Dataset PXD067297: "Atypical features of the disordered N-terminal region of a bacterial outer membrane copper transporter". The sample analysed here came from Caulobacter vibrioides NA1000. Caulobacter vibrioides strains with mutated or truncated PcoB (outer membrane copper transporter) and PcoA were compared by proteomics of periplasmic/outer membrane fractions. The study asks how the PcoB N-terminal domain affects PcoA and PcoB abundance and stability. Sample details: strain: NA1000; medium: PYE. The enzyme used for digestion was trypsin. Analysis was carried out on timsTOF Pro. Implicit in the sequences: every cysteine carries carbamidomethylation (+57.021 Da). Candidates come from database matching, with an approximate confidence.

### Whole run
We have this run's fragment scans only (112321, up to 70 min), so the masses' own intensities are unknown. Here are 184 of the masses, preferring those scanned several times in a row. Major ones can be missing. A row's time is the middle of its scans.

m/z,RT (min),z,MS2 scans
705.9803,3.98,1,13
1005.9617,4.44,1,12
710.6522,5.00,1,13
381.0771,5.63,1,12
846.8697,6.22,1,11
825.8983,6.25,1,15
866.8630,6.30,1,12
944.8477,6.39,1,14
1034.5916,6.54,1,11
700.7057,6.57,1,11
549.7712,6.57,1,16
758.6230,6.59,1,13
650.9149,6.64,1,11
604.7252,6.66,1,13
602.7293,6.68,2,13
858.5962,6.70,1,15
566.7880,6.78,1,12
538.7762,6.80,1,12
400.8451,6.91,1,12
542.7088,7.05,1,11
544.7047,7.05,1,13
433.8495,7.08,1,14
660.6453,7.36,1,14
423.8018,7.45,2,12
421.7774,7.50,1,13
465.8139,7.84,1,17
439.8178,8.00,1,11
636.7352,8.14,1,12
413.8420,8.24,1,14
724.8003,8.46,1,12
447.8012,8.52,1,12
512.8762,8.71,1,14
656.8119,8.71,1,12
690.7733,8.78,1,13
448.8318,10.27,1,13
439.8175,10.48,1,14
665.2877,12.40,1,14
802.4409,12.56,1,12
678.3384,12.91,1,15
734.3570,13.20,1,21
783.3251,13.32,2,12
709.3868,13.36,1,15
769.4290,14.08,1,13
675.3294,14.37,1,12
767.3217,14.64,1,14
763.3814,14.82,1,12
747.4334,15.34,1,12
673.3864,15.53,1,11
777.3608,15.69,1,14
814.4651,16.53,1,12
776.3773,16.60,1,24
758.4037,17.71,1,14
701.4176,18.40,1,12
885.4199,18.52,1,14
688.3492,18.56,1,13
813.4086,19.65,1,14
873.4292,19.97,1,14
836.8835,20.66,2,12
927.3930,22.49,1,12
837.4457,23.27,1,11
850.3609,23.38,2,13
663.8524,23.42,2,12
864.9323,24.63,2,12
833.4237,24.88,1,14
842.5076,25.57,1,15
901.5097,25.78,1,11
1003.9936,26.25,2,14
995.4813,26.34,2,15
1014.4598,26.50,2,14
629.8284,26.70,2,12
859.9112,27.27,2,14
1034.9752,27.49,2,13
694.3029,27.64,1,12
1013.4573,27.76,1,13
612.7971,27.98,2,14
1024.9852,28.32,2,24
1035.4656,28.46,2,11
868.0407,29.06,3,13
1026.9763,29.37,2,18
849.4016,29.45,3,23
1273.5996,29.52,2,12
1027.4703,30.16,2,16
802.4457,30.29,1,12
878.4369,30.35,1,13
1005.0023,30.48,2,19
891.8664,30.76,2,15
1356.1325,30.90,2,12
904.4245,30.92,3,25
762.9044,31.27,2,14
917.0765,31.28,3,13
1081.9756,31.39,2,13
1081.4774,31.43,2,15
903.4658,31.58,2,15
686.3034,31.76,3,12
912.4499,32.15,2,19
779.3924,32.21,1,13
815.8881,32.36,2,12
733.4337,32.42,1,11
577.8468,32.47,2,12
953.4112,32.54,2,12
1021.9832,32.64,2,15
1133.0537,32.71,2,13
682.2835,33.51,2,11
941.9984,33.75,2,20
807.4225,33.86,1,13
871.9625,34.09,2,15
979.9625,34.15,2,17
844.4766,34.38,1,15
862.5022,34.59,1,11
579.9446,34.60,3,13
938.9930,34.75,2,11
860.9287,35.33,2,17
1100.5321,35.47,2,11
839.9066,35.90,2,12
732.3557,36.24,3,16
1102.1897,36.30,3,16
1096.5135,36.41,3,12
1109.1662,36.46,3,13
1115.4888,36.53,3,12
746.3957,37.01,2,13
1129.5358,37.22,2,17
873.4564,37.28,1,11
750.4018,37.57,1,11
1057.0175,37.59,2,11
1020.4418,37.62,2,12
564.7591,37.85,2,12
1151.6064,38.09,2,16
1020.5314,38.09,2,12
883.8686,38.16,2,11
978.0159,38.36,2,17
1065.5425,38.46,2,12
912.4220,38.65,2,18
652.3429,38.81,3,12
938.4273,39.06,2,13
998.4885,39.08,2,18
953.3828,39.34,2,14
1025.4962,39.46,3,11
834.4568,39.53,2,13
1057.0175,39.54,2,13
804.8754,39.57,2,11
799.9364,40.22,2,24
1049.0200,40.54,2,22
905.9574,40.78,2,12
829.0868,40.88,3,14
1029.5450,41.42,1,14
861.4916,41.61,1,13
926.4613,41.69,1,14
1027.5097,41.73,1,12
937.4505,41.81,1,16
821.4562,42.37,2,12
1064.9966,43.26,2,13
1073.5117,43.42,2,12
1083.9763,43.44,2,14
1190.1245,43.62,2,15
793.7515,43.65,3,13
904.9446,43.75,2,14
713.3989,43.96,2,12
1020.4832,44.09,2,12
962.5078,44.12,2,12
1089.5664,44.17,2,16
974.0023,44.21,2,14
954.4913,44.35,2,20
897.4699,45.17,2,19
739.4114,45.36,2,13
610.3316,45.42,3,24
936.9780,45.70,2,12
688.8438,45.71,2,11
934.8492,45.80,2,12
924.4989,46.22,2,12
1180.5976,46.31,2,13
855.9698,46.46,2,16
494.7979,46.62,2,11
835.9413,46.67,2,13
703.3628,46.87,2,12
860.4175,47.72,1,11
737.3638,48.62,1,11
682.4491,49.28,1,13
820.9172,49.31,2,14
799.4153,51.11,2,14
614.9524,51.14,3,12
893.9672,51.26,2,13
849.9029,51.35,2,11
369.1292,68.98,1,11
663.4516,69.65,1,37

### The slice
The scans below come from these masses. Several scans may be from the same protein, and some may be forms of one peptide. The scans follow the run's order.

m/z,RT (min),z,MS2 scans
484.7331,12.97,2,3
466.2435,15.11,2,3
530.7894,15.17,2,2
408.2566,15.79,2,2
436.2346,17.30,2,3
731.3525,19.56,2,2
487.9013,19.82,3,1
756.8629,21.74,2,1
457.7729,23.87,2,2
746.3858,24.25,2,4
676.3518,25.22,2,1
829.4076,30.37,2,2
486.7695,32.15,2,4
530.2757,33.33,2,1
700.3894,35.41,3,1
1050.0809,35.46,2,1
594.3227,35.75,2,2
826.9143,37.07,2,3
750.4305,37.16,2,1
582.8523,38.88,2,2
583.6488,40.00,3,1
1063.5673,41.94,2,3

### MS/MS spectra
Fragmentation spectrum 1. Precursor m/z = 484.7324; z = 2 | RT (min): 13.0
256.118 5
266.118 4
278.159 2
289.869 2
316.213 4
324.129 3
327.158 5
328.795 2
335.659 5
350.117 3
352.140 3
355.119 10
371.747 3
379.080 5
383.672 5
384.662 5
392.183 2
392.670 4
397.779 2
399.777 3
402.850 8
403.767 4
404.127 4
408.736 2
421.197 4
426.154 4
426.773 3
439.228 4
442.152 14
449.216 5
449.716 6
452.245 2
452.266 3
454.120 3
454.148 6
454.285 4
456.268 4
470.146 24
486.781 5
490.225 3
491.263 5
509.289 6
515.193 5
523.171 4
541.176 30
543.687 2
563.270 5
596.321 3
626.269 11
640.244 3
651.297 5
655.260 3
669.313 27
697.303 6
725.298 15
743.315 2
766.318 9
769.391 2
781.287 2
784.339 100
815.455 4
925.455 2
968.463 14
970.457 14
Top hit: AIDCGHAPK (confidence 0.99)
Peaks accounted for: {"internal-CGH": 355.119, "y(7)-H2O²⁺": 383.672, "y(7)²⁺": 392.670, "internal-CGHA": 426.154, "y(8)²⁺": 449.216, "y(4)": 452.266, "internal-DCGH": 470.146, "y(5)": 509.289, "y(6)": 669.313, "a(7)": 697.303, "b(7)": 725.298, "y(7)-H2O": 766.318, "y(7)": 784.339, "precursor": 968.463}

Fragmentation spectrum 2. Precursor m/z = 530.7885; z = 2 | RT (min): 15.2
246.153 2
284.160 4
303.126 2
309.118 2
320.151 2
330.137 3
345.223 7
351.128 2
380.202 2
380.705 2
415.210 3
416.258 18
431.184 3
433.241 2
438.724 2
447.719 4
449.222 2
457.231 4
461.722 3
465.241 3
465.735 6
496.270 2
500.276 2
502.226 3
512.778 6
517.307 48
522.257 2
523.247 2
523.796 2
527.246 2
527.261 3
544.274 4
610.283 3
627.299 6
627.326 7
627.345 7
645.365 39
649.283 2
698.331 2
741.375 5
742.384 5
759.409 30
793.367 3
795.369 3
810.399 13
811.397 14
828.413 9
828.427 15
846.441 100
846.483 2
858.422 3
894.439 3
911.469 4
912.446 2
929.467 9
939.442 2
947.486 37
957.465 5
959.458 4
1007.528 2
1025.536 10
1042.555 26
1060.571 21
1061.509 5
Top hit: LTSNQTAVAR (confidence 0.99)
Peaks accounted for: {"y(2)": 246.153, "b(3)-H2O": 284.160, "internal-TSN": 303.126, "internal-SNQ": 330.137, "y(3)": 345.223, "y(7)²⁺": 380.202, "y(8)-NH3²⁺": 415.210, "y(4)": 416.258, "internal-TSNQ": 431.184, "y(9)-H2O²⁺": 465.241, "y(9)-NH3²⁺": 465.735, "y(5)-NH3": 500.276, "y(5)": 517.307, "b(5)-NH3": 527.246, "b(5)": 544.274, "b(6)-H2O": 627.299, "y(6)-H2O": 627.345, "y(6)": 645.365, "y(7)-NH3": 742.384, "y(7)": 759.409, "y(8)-H2O": 828.427, "y(8)": 846.441, "y(9)-H2O": 929.467, "y(9)": 947.486, "precursor": 1060.571}

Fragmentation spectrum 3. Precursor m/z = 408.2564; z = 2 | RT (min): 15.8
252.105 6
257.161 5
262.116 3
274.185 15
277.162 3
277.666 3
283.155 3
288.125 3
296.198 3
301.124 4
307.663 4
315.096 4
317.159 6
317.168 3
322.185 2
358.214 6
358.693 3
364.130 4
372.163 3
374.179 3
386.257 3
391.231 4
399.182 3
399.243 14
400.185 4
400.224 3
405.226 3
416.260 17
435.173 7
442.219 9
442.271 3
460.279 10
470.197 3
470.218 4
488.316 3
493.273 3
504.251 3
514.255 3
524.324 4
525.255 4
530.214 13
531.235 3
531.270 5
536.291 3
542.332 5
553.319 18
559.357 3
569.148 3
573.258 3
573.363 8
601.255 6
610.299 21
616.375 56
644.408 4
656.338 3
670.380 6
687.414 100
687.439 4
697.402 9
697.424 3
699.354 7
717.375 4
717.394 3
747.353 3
Top hit: KAGALTVR (confidence 0.95)
Peaks accounted for: {"b(3)": 257.161, "y(2)": 274.185, "y(3)-NH3": 358.214, "y(4)": 488.316, "b(6)-H2O": 524.324, "b(6)": 542.332, "y(5)": 559.357, "y(6)": 616.375, "y(7)-NH3": 670.380, "y(7)": 687.414}

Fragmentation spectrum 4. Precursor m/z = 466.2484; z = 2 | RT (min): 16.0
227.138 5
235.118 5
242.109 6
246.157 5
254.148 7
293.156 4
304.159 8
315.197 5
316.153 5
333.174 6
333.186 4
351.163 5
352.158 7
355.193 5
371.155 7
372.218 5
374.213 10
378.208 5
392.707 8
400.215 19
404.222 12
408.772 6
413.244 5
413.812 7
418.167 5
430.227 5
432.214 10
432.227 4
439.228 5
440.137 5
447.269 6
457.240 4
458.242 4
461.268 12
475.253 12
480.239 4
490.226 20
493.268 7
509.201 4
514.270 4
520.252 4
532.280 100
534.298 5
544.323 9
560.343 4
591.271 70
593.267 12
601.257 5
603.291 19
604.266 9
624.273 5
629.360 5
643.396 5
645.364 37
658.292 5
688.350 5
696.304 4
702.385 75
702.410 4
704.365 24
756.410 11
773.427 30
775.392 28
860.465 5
Top hit: ASAGIGAASAR (confidence 0.99)
Peaks accounted for: {"y(2)": 246.157, "y(3)-NH3": 316.153, "y(3)": 333.186, "y(9)-H2O²⁺": 378.208, "b(5)": 400.215, "y(4)": 404.222, "b(6)-H2O": 439.228, "b(6)": 457.240, "y(5)-NH3": 458.242, "y(5)": 475.253, "y(6)-H2O": 514.270, "y(6)": 532.280, "y(7)": 645.364, "y(8)": 702.385, "y(9)-NH3": 756.410, "y(9)": 773.427, "y(10)": 860.465}

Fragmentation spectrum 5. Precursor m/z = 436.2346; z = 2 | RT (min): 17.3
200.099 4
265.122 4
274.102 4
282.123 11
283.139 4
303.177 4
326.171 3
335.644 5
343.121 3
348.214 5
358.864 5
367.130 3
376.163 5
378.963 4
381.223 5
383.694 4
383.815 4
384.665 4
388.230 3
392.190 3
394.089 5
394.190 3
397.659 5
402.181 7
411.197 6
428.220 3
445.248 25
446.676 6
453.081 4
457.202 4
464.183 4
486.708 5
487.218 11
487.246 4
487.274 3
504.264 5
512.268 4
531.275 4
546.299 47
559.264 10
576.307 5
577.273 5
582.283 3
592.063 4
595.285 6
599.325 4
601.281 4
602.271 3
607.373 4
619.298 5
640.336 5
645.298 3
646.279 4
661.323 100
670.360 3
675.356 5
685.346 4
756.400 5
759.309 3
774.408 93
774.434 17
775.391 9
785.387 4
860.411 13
Top hit: PLDTGNVR (confidence 0.99)
Peaks accounted for: {"internal-DTG": 274.102, "b(3)": 326.171, "y(3)": 388.230, "y(4)-NH3": 428.220, "y(4)": 445.248, "y(5)": 546.299, "y(6)": 661.323, "y(7)-H2O": 756.400, "y(7)": 774.408}

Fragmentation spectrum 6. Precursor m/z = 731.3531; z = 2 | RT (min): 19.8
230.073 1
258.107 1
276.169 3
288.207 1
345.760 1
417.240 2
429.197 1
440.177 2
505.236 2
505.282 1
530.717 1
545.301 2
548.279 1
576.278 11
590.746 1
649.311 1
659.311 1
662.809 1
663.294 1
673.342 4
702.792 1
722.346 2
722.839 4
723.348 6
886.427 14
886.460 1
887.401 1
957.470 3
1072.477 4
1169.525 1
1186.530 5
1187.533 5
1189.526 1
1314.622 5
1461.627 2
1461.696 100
Top hit: FKNDAPDEGAELR (confidence 0.99)
Peaks accounted for: {"internal-EGA": 258.107, "b(2)": 276.169, "y(2)": 288.207, "y(3)": 417.240, "b(4)": 505.236, "y(5)": 545.301, "a(5)": 548.279, "b(5)": 576.278, "y(12)-NH3²⁺": 649.311, "b(6)": 673.342, "precursor-H2O²⁺": 722.346, "precursor-NH3²⁺": 722.839, "y(8)": 886.427, "y(9)": 957.470, "y(10)": 1072.477, "y(11)-NH3": 1169.525, "y(11)": 1186.530, "y(11)+i": 1187.533, "y(12)": 1314.622, "precursor": 1461.696}

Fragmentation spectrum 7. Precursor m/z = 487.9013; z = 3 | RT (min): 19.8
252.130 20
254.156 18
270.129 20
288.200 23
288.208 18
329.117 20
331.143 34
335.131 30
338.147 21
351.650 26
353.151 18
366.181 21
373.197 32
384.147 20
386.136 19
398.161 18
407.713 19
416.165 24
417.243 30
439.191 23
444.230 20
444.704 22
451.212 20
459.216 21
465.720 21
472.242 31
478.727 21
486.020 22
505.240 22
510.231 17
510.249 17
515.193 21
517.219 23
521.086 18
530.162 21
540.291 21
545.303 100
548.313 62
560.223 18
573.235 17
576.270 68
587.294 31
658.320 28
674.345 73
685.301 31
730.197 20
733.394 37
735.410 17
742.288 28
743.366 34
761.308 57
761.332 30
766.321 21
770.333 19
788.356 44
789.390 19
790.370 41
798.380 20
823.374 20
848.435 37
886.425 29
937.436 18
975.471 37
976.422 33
Same neutral mass as scan 6, at another charge and at about the same time. The peaks in common include scan 6's b(4), y(2), y(3), y(5) and y(8).
Top hit: FKNDAPDEGAELR (confidence 0.99)
Peaks accounted for: {"y(2)": 288.200, "y(3)": 417.243, "b(4)": 505.240, "y(5)": 545.303, "y(6)": 674.345, "b(7)": 788.356, "y(8)": 886.425}

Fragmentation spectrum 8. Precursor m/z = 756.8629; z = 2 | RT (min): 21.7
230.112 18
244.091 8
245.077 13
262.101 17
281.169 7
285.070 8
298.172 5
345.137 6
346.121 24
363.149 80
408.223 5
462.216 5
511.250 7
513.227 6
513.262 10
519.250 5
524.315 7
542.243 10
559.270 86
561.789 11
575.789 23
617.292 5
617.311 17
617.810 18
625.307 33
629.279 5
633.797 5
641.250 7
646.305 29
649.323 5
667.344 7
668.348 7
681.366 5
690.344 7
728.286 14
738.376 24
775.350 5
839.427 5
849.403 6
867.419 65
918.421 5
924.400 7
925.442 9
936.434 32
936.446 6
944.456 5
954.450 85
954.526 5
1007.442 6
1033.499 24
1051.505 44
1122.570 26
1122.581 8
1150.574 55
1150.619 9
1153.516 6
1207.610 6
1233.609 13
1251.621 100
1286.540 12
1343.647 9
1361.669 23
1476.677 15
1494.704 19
Top hit: IISTHDAESPVTQD (confidence 0.99)
Peaks accounted for: {"internal-TQ": 230.112, "y(2)-H2O": 244.091, "y(2)-NH3": 245.077, "y(2)": 262.101, "y(3)-H2O": 345.137, "y(3)-NH3": 346.121, "y(3)": 363.149, "y(4)": 462.216, "y(5)-NH3": 542.243, "y(5)": 559.270, "b(11)²⁺": 575.789, "b(12)-H2O²⁺": 617.311, "b(12)-H2O²⁺+i": 617.810, "y(6)-NH3": 629.279, "y(6)": 646.305, "b(6)-H2O": 649.323, "b(6)": 667.344, "b(13)²⁺": 690.344, "b(7)": 738.376, "y(7)": 775.350, "a(8)": 839.427, "b(8)-H2O": 849.403, "b(8)": 867.419, "b(9)-H2O": 936.446, "b(9)": 954.450, "b(10)-H2O": 1033.499, "b(10)": 1051.505, "a(11)": 1122.581, "b(11)": 1150.574, "b(12)-H2O": 1233.609, "b(12)": 1251.621, "y(12)": 1286.540, "b(13)-H2O": 1361.669}

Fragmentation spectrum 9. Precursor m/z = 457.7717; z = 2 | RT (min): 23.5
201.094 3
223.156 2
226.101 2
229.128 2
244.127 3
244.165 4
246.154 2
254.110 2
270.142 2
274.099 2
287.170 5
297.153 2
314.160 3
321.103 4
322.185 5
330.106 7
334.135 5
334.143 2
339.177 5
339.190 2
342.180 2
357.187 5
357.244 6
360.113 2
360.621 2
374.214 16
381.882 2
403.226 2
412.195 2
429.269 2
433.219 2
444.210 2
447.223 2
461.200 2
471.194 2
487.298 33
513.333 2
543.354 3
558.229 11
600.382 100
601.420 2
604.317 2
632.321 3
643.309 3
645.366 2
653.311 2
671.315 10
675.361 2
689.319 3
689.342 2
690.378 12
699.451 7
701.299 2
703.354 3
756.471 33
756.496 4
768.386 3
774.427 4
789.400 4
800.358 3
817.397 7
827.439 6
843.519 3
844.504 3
Top hit: ASGVLIQAR (confidence 0.99)
Peaks accounted for: {"y(2)-NH3": 229.128, "internal-SGV": 244.127, "y(2)": 246.154, "b(4)-H2O": 297.153, "y(3)-NH3": 357.187, "y(3)": 374.214, "y(4)": 487.298, "y(5)": 600.382, "y(6)": 699.451, "y(7)": 756.471}

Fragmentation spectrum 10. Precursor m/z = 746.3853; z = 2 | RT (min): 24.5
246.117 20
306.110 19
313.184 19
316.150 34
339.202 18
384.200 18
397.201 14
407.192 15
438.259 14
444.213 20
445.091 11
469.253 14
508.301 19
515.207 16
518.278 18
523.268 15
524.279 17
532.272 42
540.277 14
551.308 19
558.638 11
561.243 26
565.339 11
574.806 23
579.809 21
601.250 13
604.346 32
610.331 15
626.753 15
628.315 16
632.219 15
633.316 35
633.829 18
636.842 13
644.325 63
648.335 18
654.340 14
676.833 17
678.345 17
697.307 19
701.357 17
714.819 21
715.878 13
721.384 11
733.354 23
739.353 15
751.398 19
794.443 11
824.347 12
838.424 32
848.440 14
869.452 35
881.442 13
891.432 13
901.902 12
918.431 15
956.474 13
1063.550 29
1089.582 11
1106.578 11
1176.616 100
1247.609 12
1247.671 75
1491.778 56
Top hit: AISKDEPPPQIAPE (confidence 0.80) / something else (confidence 0.20)
Peaks accounted for: {"internal-QIA": 313.184, "y(3)": 316.150, "internal-PQI": 339.202, "b(10)-H2O²⁺": 523.268, "b(10)²⁺": 532.272, "y(5)-NH3": 540.277, "b(11)-H2O²⁺": 579.809, "internal-PPPQIA": 604.346, "b(6)": 644.325, "y(6)": 654.340, "y(7)": 751.398, "b(8)": 838.424, "y(8)": 848.440, "b(10)": 1063.550, "b(11)": 1176.616, "b(12)": 1247.671}

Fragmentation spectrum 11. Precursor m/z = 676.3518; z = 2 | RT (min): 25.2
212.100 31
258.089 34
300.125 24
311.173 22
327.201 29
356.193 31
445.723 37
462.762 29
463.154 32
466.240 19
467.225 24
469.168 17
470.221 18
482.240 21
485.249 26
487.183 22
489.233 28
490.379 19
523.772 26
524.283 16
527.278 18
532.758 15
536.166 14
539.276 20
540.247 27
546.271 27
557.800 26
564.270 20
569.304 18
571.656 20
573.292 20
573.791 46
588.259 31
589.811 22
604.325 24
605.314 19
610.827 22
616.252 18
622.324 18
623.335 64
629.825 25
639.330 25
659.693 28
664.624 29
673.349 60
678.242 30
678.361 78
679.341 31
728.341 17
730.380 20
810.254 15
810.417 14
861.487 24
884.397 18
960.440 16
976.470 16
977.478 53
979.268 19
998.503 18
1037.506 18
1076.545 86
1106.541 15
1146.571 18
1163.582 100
Top hit: VAHGGTVGPGGSVSLG (confidence 0.85) / something else (confidence 0.15)
Peaks accounted for: {"internal-GPG": 212.100, "internal-VGPG": 311.173, "b(11)²⁺": 445.723, "b(14)-H2O²⁺": 573.292, "b(7)-H2O": 604.325, "b(7)": 622.324, "b(15)-H2O²⁺": 629.825, "y(8)": 673.349, "b(8)": 679.341, "y(9)": 730.380, "b(12)": 977.478, "b(13)": 1076.545, "b(14)": 1163.582}

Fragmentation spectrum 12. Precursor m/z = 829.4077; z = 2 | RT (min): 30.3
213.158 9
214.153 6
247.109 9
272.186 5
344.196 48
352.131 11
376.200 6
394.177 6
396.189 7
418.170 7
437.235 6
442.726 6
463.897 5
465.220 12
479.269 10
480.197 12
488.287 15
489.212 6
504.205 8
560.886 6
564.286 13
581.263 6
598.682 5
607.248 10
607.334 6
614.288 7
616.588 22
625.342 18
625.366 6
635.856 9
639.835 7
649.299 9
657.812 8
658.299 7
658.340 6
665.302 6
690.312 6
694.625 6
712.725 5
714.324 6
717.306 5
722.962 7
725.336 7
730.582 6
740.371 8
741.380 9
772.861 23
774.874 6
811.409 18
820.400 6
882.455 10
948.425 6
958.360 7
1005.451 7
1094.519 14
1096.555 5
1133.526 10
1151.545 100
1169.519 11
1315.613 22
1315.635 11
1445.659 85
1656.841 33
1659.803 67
Top hit: IVMYGPDAADHPMLK (confidence 0.99)
Peaks accounted for: {"b(2)": 213.158, "b(3)": 344.196, "internal-MYG": 352.131, "internal-VMY": 394.177, "y(4)": 488.287, "b(5)": 564.286, "internal-PDAADH": 607.248, "y(5)": 625.342, "y(12)-NH3²⁺": 649.299, "y(12)²⁺": 657.812, "y(13)-H2O²⁺": 714.324, "y(6)": 740.371, "y(14)²⁺": 772.861, "y(7)": 811.409, "precursor-H2O²⁺": 820.400, "y(8)": 882.455, "y(10)": 1094.519, "y(11)-H2O": 1133.526, "y(11)": 1151.545, "y(13)": 1445.659}

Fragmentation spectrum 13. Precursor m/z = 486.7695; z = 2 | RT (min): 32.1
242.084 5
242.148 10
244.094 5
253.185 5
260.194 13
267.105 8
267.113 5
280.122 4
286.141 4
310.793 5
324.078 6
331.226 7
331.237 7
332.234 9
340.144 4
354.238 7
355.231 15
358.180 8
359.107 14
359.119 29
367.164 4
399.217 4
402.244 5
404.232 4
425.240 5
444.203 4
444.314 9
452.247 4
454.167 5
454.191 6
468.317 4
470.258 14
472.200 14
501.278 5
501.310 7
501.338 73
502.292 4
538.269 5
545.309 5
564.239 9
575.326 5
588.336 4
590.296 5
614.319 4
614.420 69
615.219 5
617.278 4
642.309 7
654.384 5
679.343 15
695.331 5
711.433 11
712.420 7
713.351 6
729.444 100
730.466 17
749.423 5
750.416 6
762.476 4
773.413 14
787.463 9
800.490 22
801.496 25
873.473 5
Top hit: DGADIGLALK (confidence 0.99)
Peaks accounted for: {"internal-GLA": 242.148, "b(3)": 244.094, "y(2)": 260.194, "internal-DIG": 286.141, "y(3)": 331.237, "internal-IGLA": 355.231, "b(4)": 359.119, "y(4)": 444.314, "b(5)-H2O": 454.191, "b(5)": 472.200, "y(5)": 501.338, "y(6)": 614.420, "b(7)": 642.309, "b(8)-H2O": 695.331, "y(7)-H2O": 711.433, "y(7)-NH3": 712.420, "b(8)": 713.351, "y(7)": 729.444, "y(8)": 800.490}

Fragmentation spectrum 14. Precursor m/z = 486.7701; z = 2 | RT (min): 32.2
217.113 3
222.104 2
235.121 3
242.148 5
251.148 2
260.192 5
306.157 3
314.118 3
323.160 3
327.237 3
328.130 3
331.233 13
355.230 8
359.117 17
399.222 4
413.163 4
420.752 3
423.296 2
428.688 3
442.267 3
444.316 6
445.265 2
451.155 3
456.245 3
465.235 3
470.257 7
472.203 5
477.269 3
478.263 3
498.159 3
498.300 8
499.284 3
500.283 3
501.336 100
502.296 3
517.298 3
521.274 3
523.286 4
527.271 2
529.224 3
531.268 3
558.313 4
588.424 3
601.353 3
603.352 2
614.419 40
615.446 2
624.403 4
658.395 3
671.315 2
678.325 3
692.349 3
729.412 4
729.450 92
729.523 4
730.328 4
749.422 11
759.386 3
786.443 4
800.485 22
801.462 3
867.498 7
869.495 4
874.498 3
Same precursor as scan 13 and at about the same time. Shared peaks include scan 13's b(5), y(2), y(3), y(4), y(5), y(6), y(7) and y(8).
Top hit: DGADIGLALK (confidence 0.99)
Peaks accounted for: {"internal-GLA": 242.148, "y(2)": 260.192, "y(3)": 331.233, "internal-IGLA": 355.230, "b(4)": 359.117, "internal-DIGL": 399.222, "y(4)": 444.316, "b(5)": 472.203, "precursor-NH3²⁺": 478.263, "y(5)": 501.336, "b(6)": 529.224, "y(6)": 614.419, "y(7)": 729.450, "y(8)": 800.485}

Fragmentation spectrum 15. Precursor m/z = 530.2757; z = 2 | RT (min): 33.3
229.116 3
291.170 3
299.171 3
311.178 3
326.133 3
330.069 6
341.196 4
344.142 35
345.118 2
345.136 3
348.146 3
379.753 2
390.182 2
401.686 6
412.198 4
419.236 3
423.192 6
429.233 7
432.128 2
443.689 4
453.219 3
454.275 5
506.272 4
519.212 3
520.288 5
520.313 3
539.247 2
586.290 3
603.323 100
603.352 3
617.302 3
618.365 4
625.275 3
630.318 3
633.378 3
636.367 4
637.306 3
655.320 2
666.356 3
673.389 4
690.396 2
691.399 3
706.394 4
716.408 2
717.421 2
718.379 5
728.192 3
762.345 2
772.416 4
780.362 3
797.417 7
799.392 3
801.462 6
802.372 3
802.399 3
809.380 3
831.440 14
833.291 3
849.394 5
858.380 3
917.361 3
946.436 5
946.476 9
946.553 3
Top hit: LDDLPSRPF (confidence 0.99)
Peaks accounted for: {"b(2)": 229.116, "b(3)-H2O": 326.133, "b(3)": 344.142, "y(3)": 419.236, "internal-LPSR": 454.275, "y(4)": 506.272, "y(5)-NH3": 586.290, "y(5)": 603.323, "y(6)": 716.408, "b(7)": 797.417, "y(7)": 831.440, "y(8)": 946.476}

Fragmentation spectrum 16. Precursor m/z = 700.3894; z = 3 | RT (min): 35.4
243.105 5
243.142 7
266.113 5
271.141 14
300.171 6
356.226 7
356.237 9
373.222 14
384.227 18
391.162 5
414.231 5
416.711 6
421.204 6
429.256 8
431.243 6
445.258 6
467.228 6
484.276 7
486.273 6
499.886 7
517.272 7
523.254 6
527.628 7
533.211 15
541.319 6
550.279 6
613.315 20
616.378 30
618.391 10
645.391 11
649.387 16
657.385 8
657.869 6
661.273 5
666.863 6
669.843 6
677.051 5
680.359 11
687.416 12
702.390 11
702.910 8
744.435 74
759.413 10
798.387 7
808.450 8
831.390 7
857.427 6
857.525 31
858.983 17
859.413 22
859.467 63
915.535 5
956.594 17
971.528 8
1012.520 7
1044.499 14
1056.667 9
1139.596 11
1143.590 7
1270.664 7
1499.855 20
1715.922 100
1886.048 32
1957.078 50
Top hit: AAAGITDTTNQVVIGAPFKPK (confidence 0.99)
Peaks accounted for: {"b(4)": 271.141, "internal-PFK": 373.222, "b(5)": 384.227, "y(5)": 616.378, "y(12)²⁺": 649.387, "y(6)": 687.416, "y(7)": 744.435, "y(8)": 857.525, "y(9)": 956.594, "b(11)": 1044.499, "y(14)": 1499.855, "y(16)": 1715.922, "y(18)": 1886.048, "y(19)": 1957.078}

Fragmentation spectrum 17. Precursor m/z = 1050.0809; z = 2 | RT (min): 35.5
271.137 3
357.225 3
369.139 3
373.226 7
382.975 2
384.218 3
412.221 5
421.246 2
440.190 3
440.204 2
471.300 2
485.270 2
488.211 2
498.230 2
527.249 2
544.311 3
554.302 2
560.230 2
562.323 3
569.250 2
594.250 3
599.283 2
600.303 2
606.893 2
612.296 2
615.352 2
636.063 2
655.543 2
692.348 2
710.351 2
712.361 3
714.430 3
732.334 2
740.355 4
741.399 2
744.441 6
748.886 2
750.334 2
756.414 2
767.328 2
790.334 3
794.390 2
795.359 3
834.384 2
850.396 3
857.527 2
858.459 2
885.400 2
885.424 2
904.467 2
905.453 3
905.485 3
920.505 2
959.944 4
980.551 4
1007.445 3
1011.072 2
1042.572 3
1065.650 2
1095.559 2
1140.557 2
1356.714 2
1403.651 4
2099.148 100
The same neutral mass as scan 16, in a different charge state and at about the same time. Shared peaks include scan 16's b(4), b(5), y(7) and y(8).
Top hit: AAAGITDTTNQVVIGAPFKPK (confidence 0.65) / something else (confidence 0.35)
Peaks accounted for: {"b(4)": 271.137, "b(5)": 384.218, "b(6)": 485.270, "b(7)": 600.303, "y(7)": 744.441, "y(8)": 857.527, "y(16)²⁺": 858.459, "precursor": 2099.148}

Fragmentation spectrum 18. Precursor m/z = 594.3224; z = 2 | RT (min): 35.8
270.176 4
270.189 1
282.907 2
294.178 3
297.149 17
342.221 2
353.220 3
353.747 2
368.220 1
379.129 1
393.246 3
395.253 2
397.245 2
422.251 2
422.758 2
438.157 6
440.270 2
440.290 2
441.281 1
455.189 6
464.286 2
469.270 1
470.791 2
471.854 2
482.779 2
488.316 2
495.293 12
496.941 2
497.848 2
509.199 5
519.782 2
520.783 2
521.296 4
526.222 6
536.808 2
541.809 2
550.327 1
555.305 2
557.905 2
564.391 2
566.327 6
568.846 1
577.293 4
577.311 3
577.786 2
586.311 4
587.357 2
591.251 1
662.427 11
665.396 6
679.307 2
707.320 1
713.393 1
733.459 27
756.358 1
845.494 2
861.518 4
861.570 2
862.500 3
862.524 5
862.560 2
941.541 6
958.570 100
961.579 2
Top hit: DNPQAVVAVFK (confidence 0.99)
Peaks accounted for: {"y(2)": 294.178, "y(3)": 393.246, "y(8)-NH3²⁺": 422.758, "b(4)-NH3": 438.157, "b(4)": 455.189, "y(4)": 464.286, "internal-PQAVV": 495.293, "b(5)-NH3": 509.199, "b(5)": 526.222, "y(10)²⁺": 536.808, "internal-PQAVVA": 566.327, "y(6)": 662.427, "y(7)": 733.459, "y(8)": 861.518, "y(9)-NH3": 941.541, "y(9)": 958.570}

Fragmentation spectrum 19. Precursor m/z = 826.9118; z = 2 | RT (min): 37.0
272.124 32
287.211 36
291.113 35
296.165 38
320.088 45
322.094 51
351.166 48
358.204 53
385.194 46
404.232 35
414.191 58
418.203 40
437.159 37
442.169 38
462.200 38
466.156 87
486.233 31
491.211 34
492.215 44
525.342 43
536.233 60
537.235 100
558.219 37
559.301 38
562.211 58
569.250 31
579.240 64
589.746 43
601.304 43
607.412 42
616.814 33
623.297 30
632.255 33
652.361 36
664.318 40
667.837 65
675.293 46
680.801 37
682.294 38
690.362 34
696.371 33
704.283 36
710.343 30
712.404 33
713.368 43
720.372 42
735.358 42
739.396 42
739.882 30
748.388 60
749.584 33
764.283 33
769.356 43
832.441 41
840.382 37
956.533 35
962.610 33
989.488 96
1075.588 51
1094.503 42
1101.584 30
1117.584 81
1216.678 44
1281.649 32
Top hit: SADYVKPSLILM(ox)GNE (confidence 0.99)
Peaks accounted for: {"b(4)": 437.159, "y(4)": 466.156, "b(5)": 536.233, "y(10)²⁺": 559.301, "y(5)-NH3": 562.211, "y(5)": 579.240, "b(6)": 664.318, "y(6)-NH3": 675.293, "y(12)²⁺": 690.362, "b(13)²⁺": 696.371, "y(9)": 989.488, "y(10)": 1117.584}

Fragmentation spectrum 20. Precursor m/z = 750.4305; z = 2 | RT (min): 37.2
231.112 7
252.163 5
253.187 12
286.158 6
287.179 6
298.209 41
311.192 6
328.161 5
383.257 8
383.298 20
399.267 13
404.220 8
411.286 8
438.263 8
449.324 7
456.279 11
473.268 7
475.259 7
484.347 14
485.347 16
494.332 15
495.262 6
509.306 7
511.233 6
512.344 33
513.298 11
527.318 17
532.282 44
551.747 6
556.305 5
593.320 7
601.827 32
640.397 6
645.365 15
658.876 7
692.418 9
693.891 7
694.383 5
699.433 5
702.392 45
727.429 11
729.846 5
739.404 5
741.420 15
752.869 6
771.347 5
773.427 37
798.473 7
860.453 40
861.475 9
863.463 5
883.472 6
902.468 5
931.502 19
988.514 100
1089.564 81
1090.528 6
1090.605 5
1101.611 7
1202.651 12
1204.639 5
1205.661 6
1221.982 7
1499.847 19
Against scan 4, the neutral mass is about 568.36 Da heavier. The peaks in common include scan 4's y(4), y(5), y(6), y(7), y(8), y(9) and y(10).
Top hit: LALITGASAGIGAASAR (confidence 0.99)
Peaks accounted for: {"b(3)": 298.209, "y(4)": 404.220, "y(5)": 475.259, "a(5)": 484.347, "b(5)-H2O": 494.332, "b(5)": 512.344, "y(6)": 532.282, "y(14)-NH3²⁺": 593.320, "y(14)²⁺": 601.827, "b(7)": 640.397, "y(7)": 645.365, "y(16)²⁺": 693.891, "y(8)": 702.392, "b(8)": 727.429, "precursor-H2O²⁺": 741.420, "y(9)": 773.427, "b(9)": 798.473, "y(10)": 860.453, "y(11)": 931.502, "y(12)": 988.514, "y(13)": 1089.564, "y(14)": 1202.651, "precursor": 1499.847}

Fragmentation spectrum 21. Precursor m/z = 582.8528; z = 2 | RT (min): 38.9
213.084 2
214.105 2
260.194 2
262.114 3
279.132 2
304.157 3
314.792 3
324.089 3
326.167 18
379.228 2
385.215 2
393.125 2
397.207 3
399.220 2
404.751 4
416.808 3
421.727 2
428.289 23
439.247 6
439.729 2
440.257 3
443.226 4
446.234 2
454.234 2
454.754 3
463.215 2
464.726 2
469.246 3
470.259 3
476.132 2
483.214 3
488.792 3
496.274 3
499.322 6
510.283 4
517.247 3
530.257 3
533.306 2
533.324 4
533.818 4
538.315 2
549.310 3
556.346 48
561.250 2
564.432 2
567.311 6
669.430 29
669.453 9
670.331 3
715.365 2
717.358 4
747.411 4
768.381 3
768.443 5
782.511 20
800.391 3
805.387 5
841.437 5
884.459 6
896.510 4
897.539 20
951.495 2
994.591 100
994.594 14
Top hit: VAPDLLGAPALK (confidence 0.99)
Peaks accounted for: {"y(2)": 260.194, "internal-APDL": 397.207, "internal-DLLG": 399.220, "y(4)": 428.289, "y(10)-H2O²⁺": 488.792, "b(5)": 496.274, "y(5)": 499.322, "y(11)²⁺": 533.324, "y(6)": 556.346, "internal-PDLLGA": 567.311, "y(7)": 669.430, "y(8)": 782.511, "y(9)": 897.539, "y(10)": 994.594}

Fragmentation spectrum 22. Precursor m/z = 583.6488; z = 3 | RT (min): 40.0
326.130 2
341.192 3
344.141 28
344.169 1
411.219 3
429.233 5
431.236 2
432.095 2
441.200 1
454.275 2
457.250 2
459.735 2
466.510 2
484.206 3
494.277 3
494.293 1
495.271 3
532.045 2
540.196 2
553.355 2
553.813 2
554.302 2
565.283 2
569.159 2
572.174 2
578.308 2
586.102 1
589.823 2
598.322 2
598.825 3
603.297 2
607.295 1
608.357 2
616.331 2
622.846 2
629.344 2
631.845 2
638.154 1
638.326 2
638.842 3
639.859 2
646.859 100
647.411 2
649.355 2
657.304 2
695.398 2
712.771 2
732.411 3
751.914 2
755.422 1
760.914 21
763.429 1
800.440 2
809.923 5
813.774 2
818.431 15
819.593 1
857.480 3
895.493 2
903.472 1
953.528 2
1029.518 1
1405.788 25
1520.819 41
Against scan 15, this peptide measures about 689.39 Da heavier. Shared peaks include scan 15's b(3). Shifted by that mass: scan 15's y(6) to 1405.788 (y(12) here), y(7) to 1520.819 (y(13) here).
Top hit: LDDLPSRPFTIGYVR (confidence 0.90)
Peaks accounted for: {"b(3)-H2O": 326.130, "internal-PSR": 341.192, "b(3)": 344.141, "internal-DDLP": 441.200, "internal-LPSR": 454.275, "y(4)": 494.277, "y(10)-NH3²⁺": 589.823, "y(10)²⁺": 598.322, "y(11)²⁺": 646.859, "y(13)-H2O²⁺": 751.914, "y(13)²⁺": 760.914, "y(14)-NH3²⁺": 809.923, "y(14)²⁺": 818.431, "y(12)": 1405.788, "y(13)": 1520.819}

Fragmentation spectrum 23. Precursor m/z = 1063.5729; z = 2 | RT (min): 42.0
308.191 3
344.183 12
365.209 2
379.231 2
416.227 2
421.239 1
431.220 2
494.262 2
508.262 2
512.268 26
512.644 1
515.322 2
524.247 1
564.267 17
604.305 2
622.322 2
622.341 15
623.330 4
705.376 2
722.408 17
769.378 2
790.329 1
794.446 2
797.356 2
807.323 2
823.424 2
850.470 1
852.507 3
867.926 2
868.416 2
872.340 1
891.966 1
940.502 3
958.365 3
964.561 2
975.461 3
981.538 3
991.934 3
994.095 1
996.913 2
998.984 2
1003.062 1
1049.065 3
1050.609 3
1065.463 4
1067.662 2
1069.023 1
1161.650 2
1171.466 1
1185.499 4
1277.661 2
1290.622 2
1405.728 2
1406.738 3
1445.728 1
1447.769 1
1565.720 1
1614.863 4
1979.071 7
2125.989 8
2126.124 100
Top hit: VAHGGTVGPGGSVSLGAPLPAPVE (confidence 0.90)
Peaks accounted for: {"y(3)": 344.183, "internal-APLP": 379.231, "y(5)-H2O": 494.262, "y(5)": 512.268, "b(7)": 622.322, "y(7)": 722.408, "y(9)": 850.470, "b(21)²⁺": 891.966, "b(22)²⁺": 940.502, "y(16)": 1447.769, "b(19)": 1614.863, "b(23)": 1979.071, "precursor": 2126.124}

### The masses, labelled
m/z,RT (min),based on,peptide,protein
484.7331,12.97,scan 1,AIDCGHAPK,23S rRNA methyltransferase (A0A0H3C6W2)
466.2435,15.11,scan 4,ASAGIGAASAR,hetN
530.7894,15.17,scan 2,LTSNQTAVAR,rodZ
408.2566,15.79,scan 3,KAGALTVR,rodZ
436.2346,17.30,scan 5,PLDTGNVR,rodZ
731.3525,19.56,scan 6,FKNDAPDEGAELR,rodZ
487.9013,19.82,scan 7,FKNDAPDEGAELR,rodZ
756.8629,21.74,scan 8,IISTHDAESPVTQD,Superoxide dismutase (A0A0H3CDZ7)
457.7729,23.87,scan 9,ASGVLIQAR,rodZ
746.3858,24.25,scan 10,AISKDEPPPQIAPE (uncertain),"rodZ, if the peptide is right"
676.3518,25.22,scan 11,VAHGGTVGPGGSVSLG,rodZ
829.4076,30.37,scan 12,IVMYGPDAADHPMLK,23S rRNA methyltransferase (A0A0H3C6W2)
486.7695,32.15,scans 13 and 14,DGADIGLALK,rodZ
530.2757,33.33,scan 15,LDDLPSRPF,rodZ
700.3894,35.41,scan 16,AAAGITDTTNQVVIGAPFKPK,rodZ
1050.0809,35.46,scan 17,AAAGITDTTNQVVIGAPFKPK (uncertain),"rodZ, if the peptide is right"
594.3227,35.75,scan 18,DNPQAVVAVFK,23S rRNA methyltransferase (A0A0H3C6W2)
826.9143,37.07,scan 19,SADYVKPSLILM(ox)GNE,23S rRNA methyltransferase (A0A0H3C6W2)
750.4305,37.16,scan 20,LALITGASAGIGAASAR,hetN
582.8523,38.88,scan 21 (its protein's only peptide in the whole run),VAPDLLGAPALK,Uncharacterized protein (A0A0H3C8L3) (rests on one peptide)
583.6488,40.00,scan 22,LDDLPSRPFTIGYVR,rodZ
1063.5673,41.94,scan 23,VAHGGTVGPGGSVSLGAPLPAPVE,rodZ

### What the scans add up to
- Scans 1, 12, 18 and 19: 4 peptides of 23S rRNA methyltransferase (CCNA_01245, A0A0H3C6W2). These scans cover residues 43-66, 94-104 and 207-221 of its 263 residues.
- Scans 2, 3, 5, 6, 7, 9, 11, 13, 14, 15, 16, 22 and 23: 11 peptides of Helix-turn-helix DNA-binding protein RodZ (rodZ, A0A0H3C4V7). These scans cover residues 2-9, 33-42, 74-88, 105-117, 172-195, 232-252, 263-279 and 327-336 of its 354 residues. Scans 10 and 17 may belong here too.
- Scans 4 and 20: 2 peptides of Ketoacyl reductase hetN (hetN, A0A0H3C620). These scans cover residues 5-21 of its 266 residues.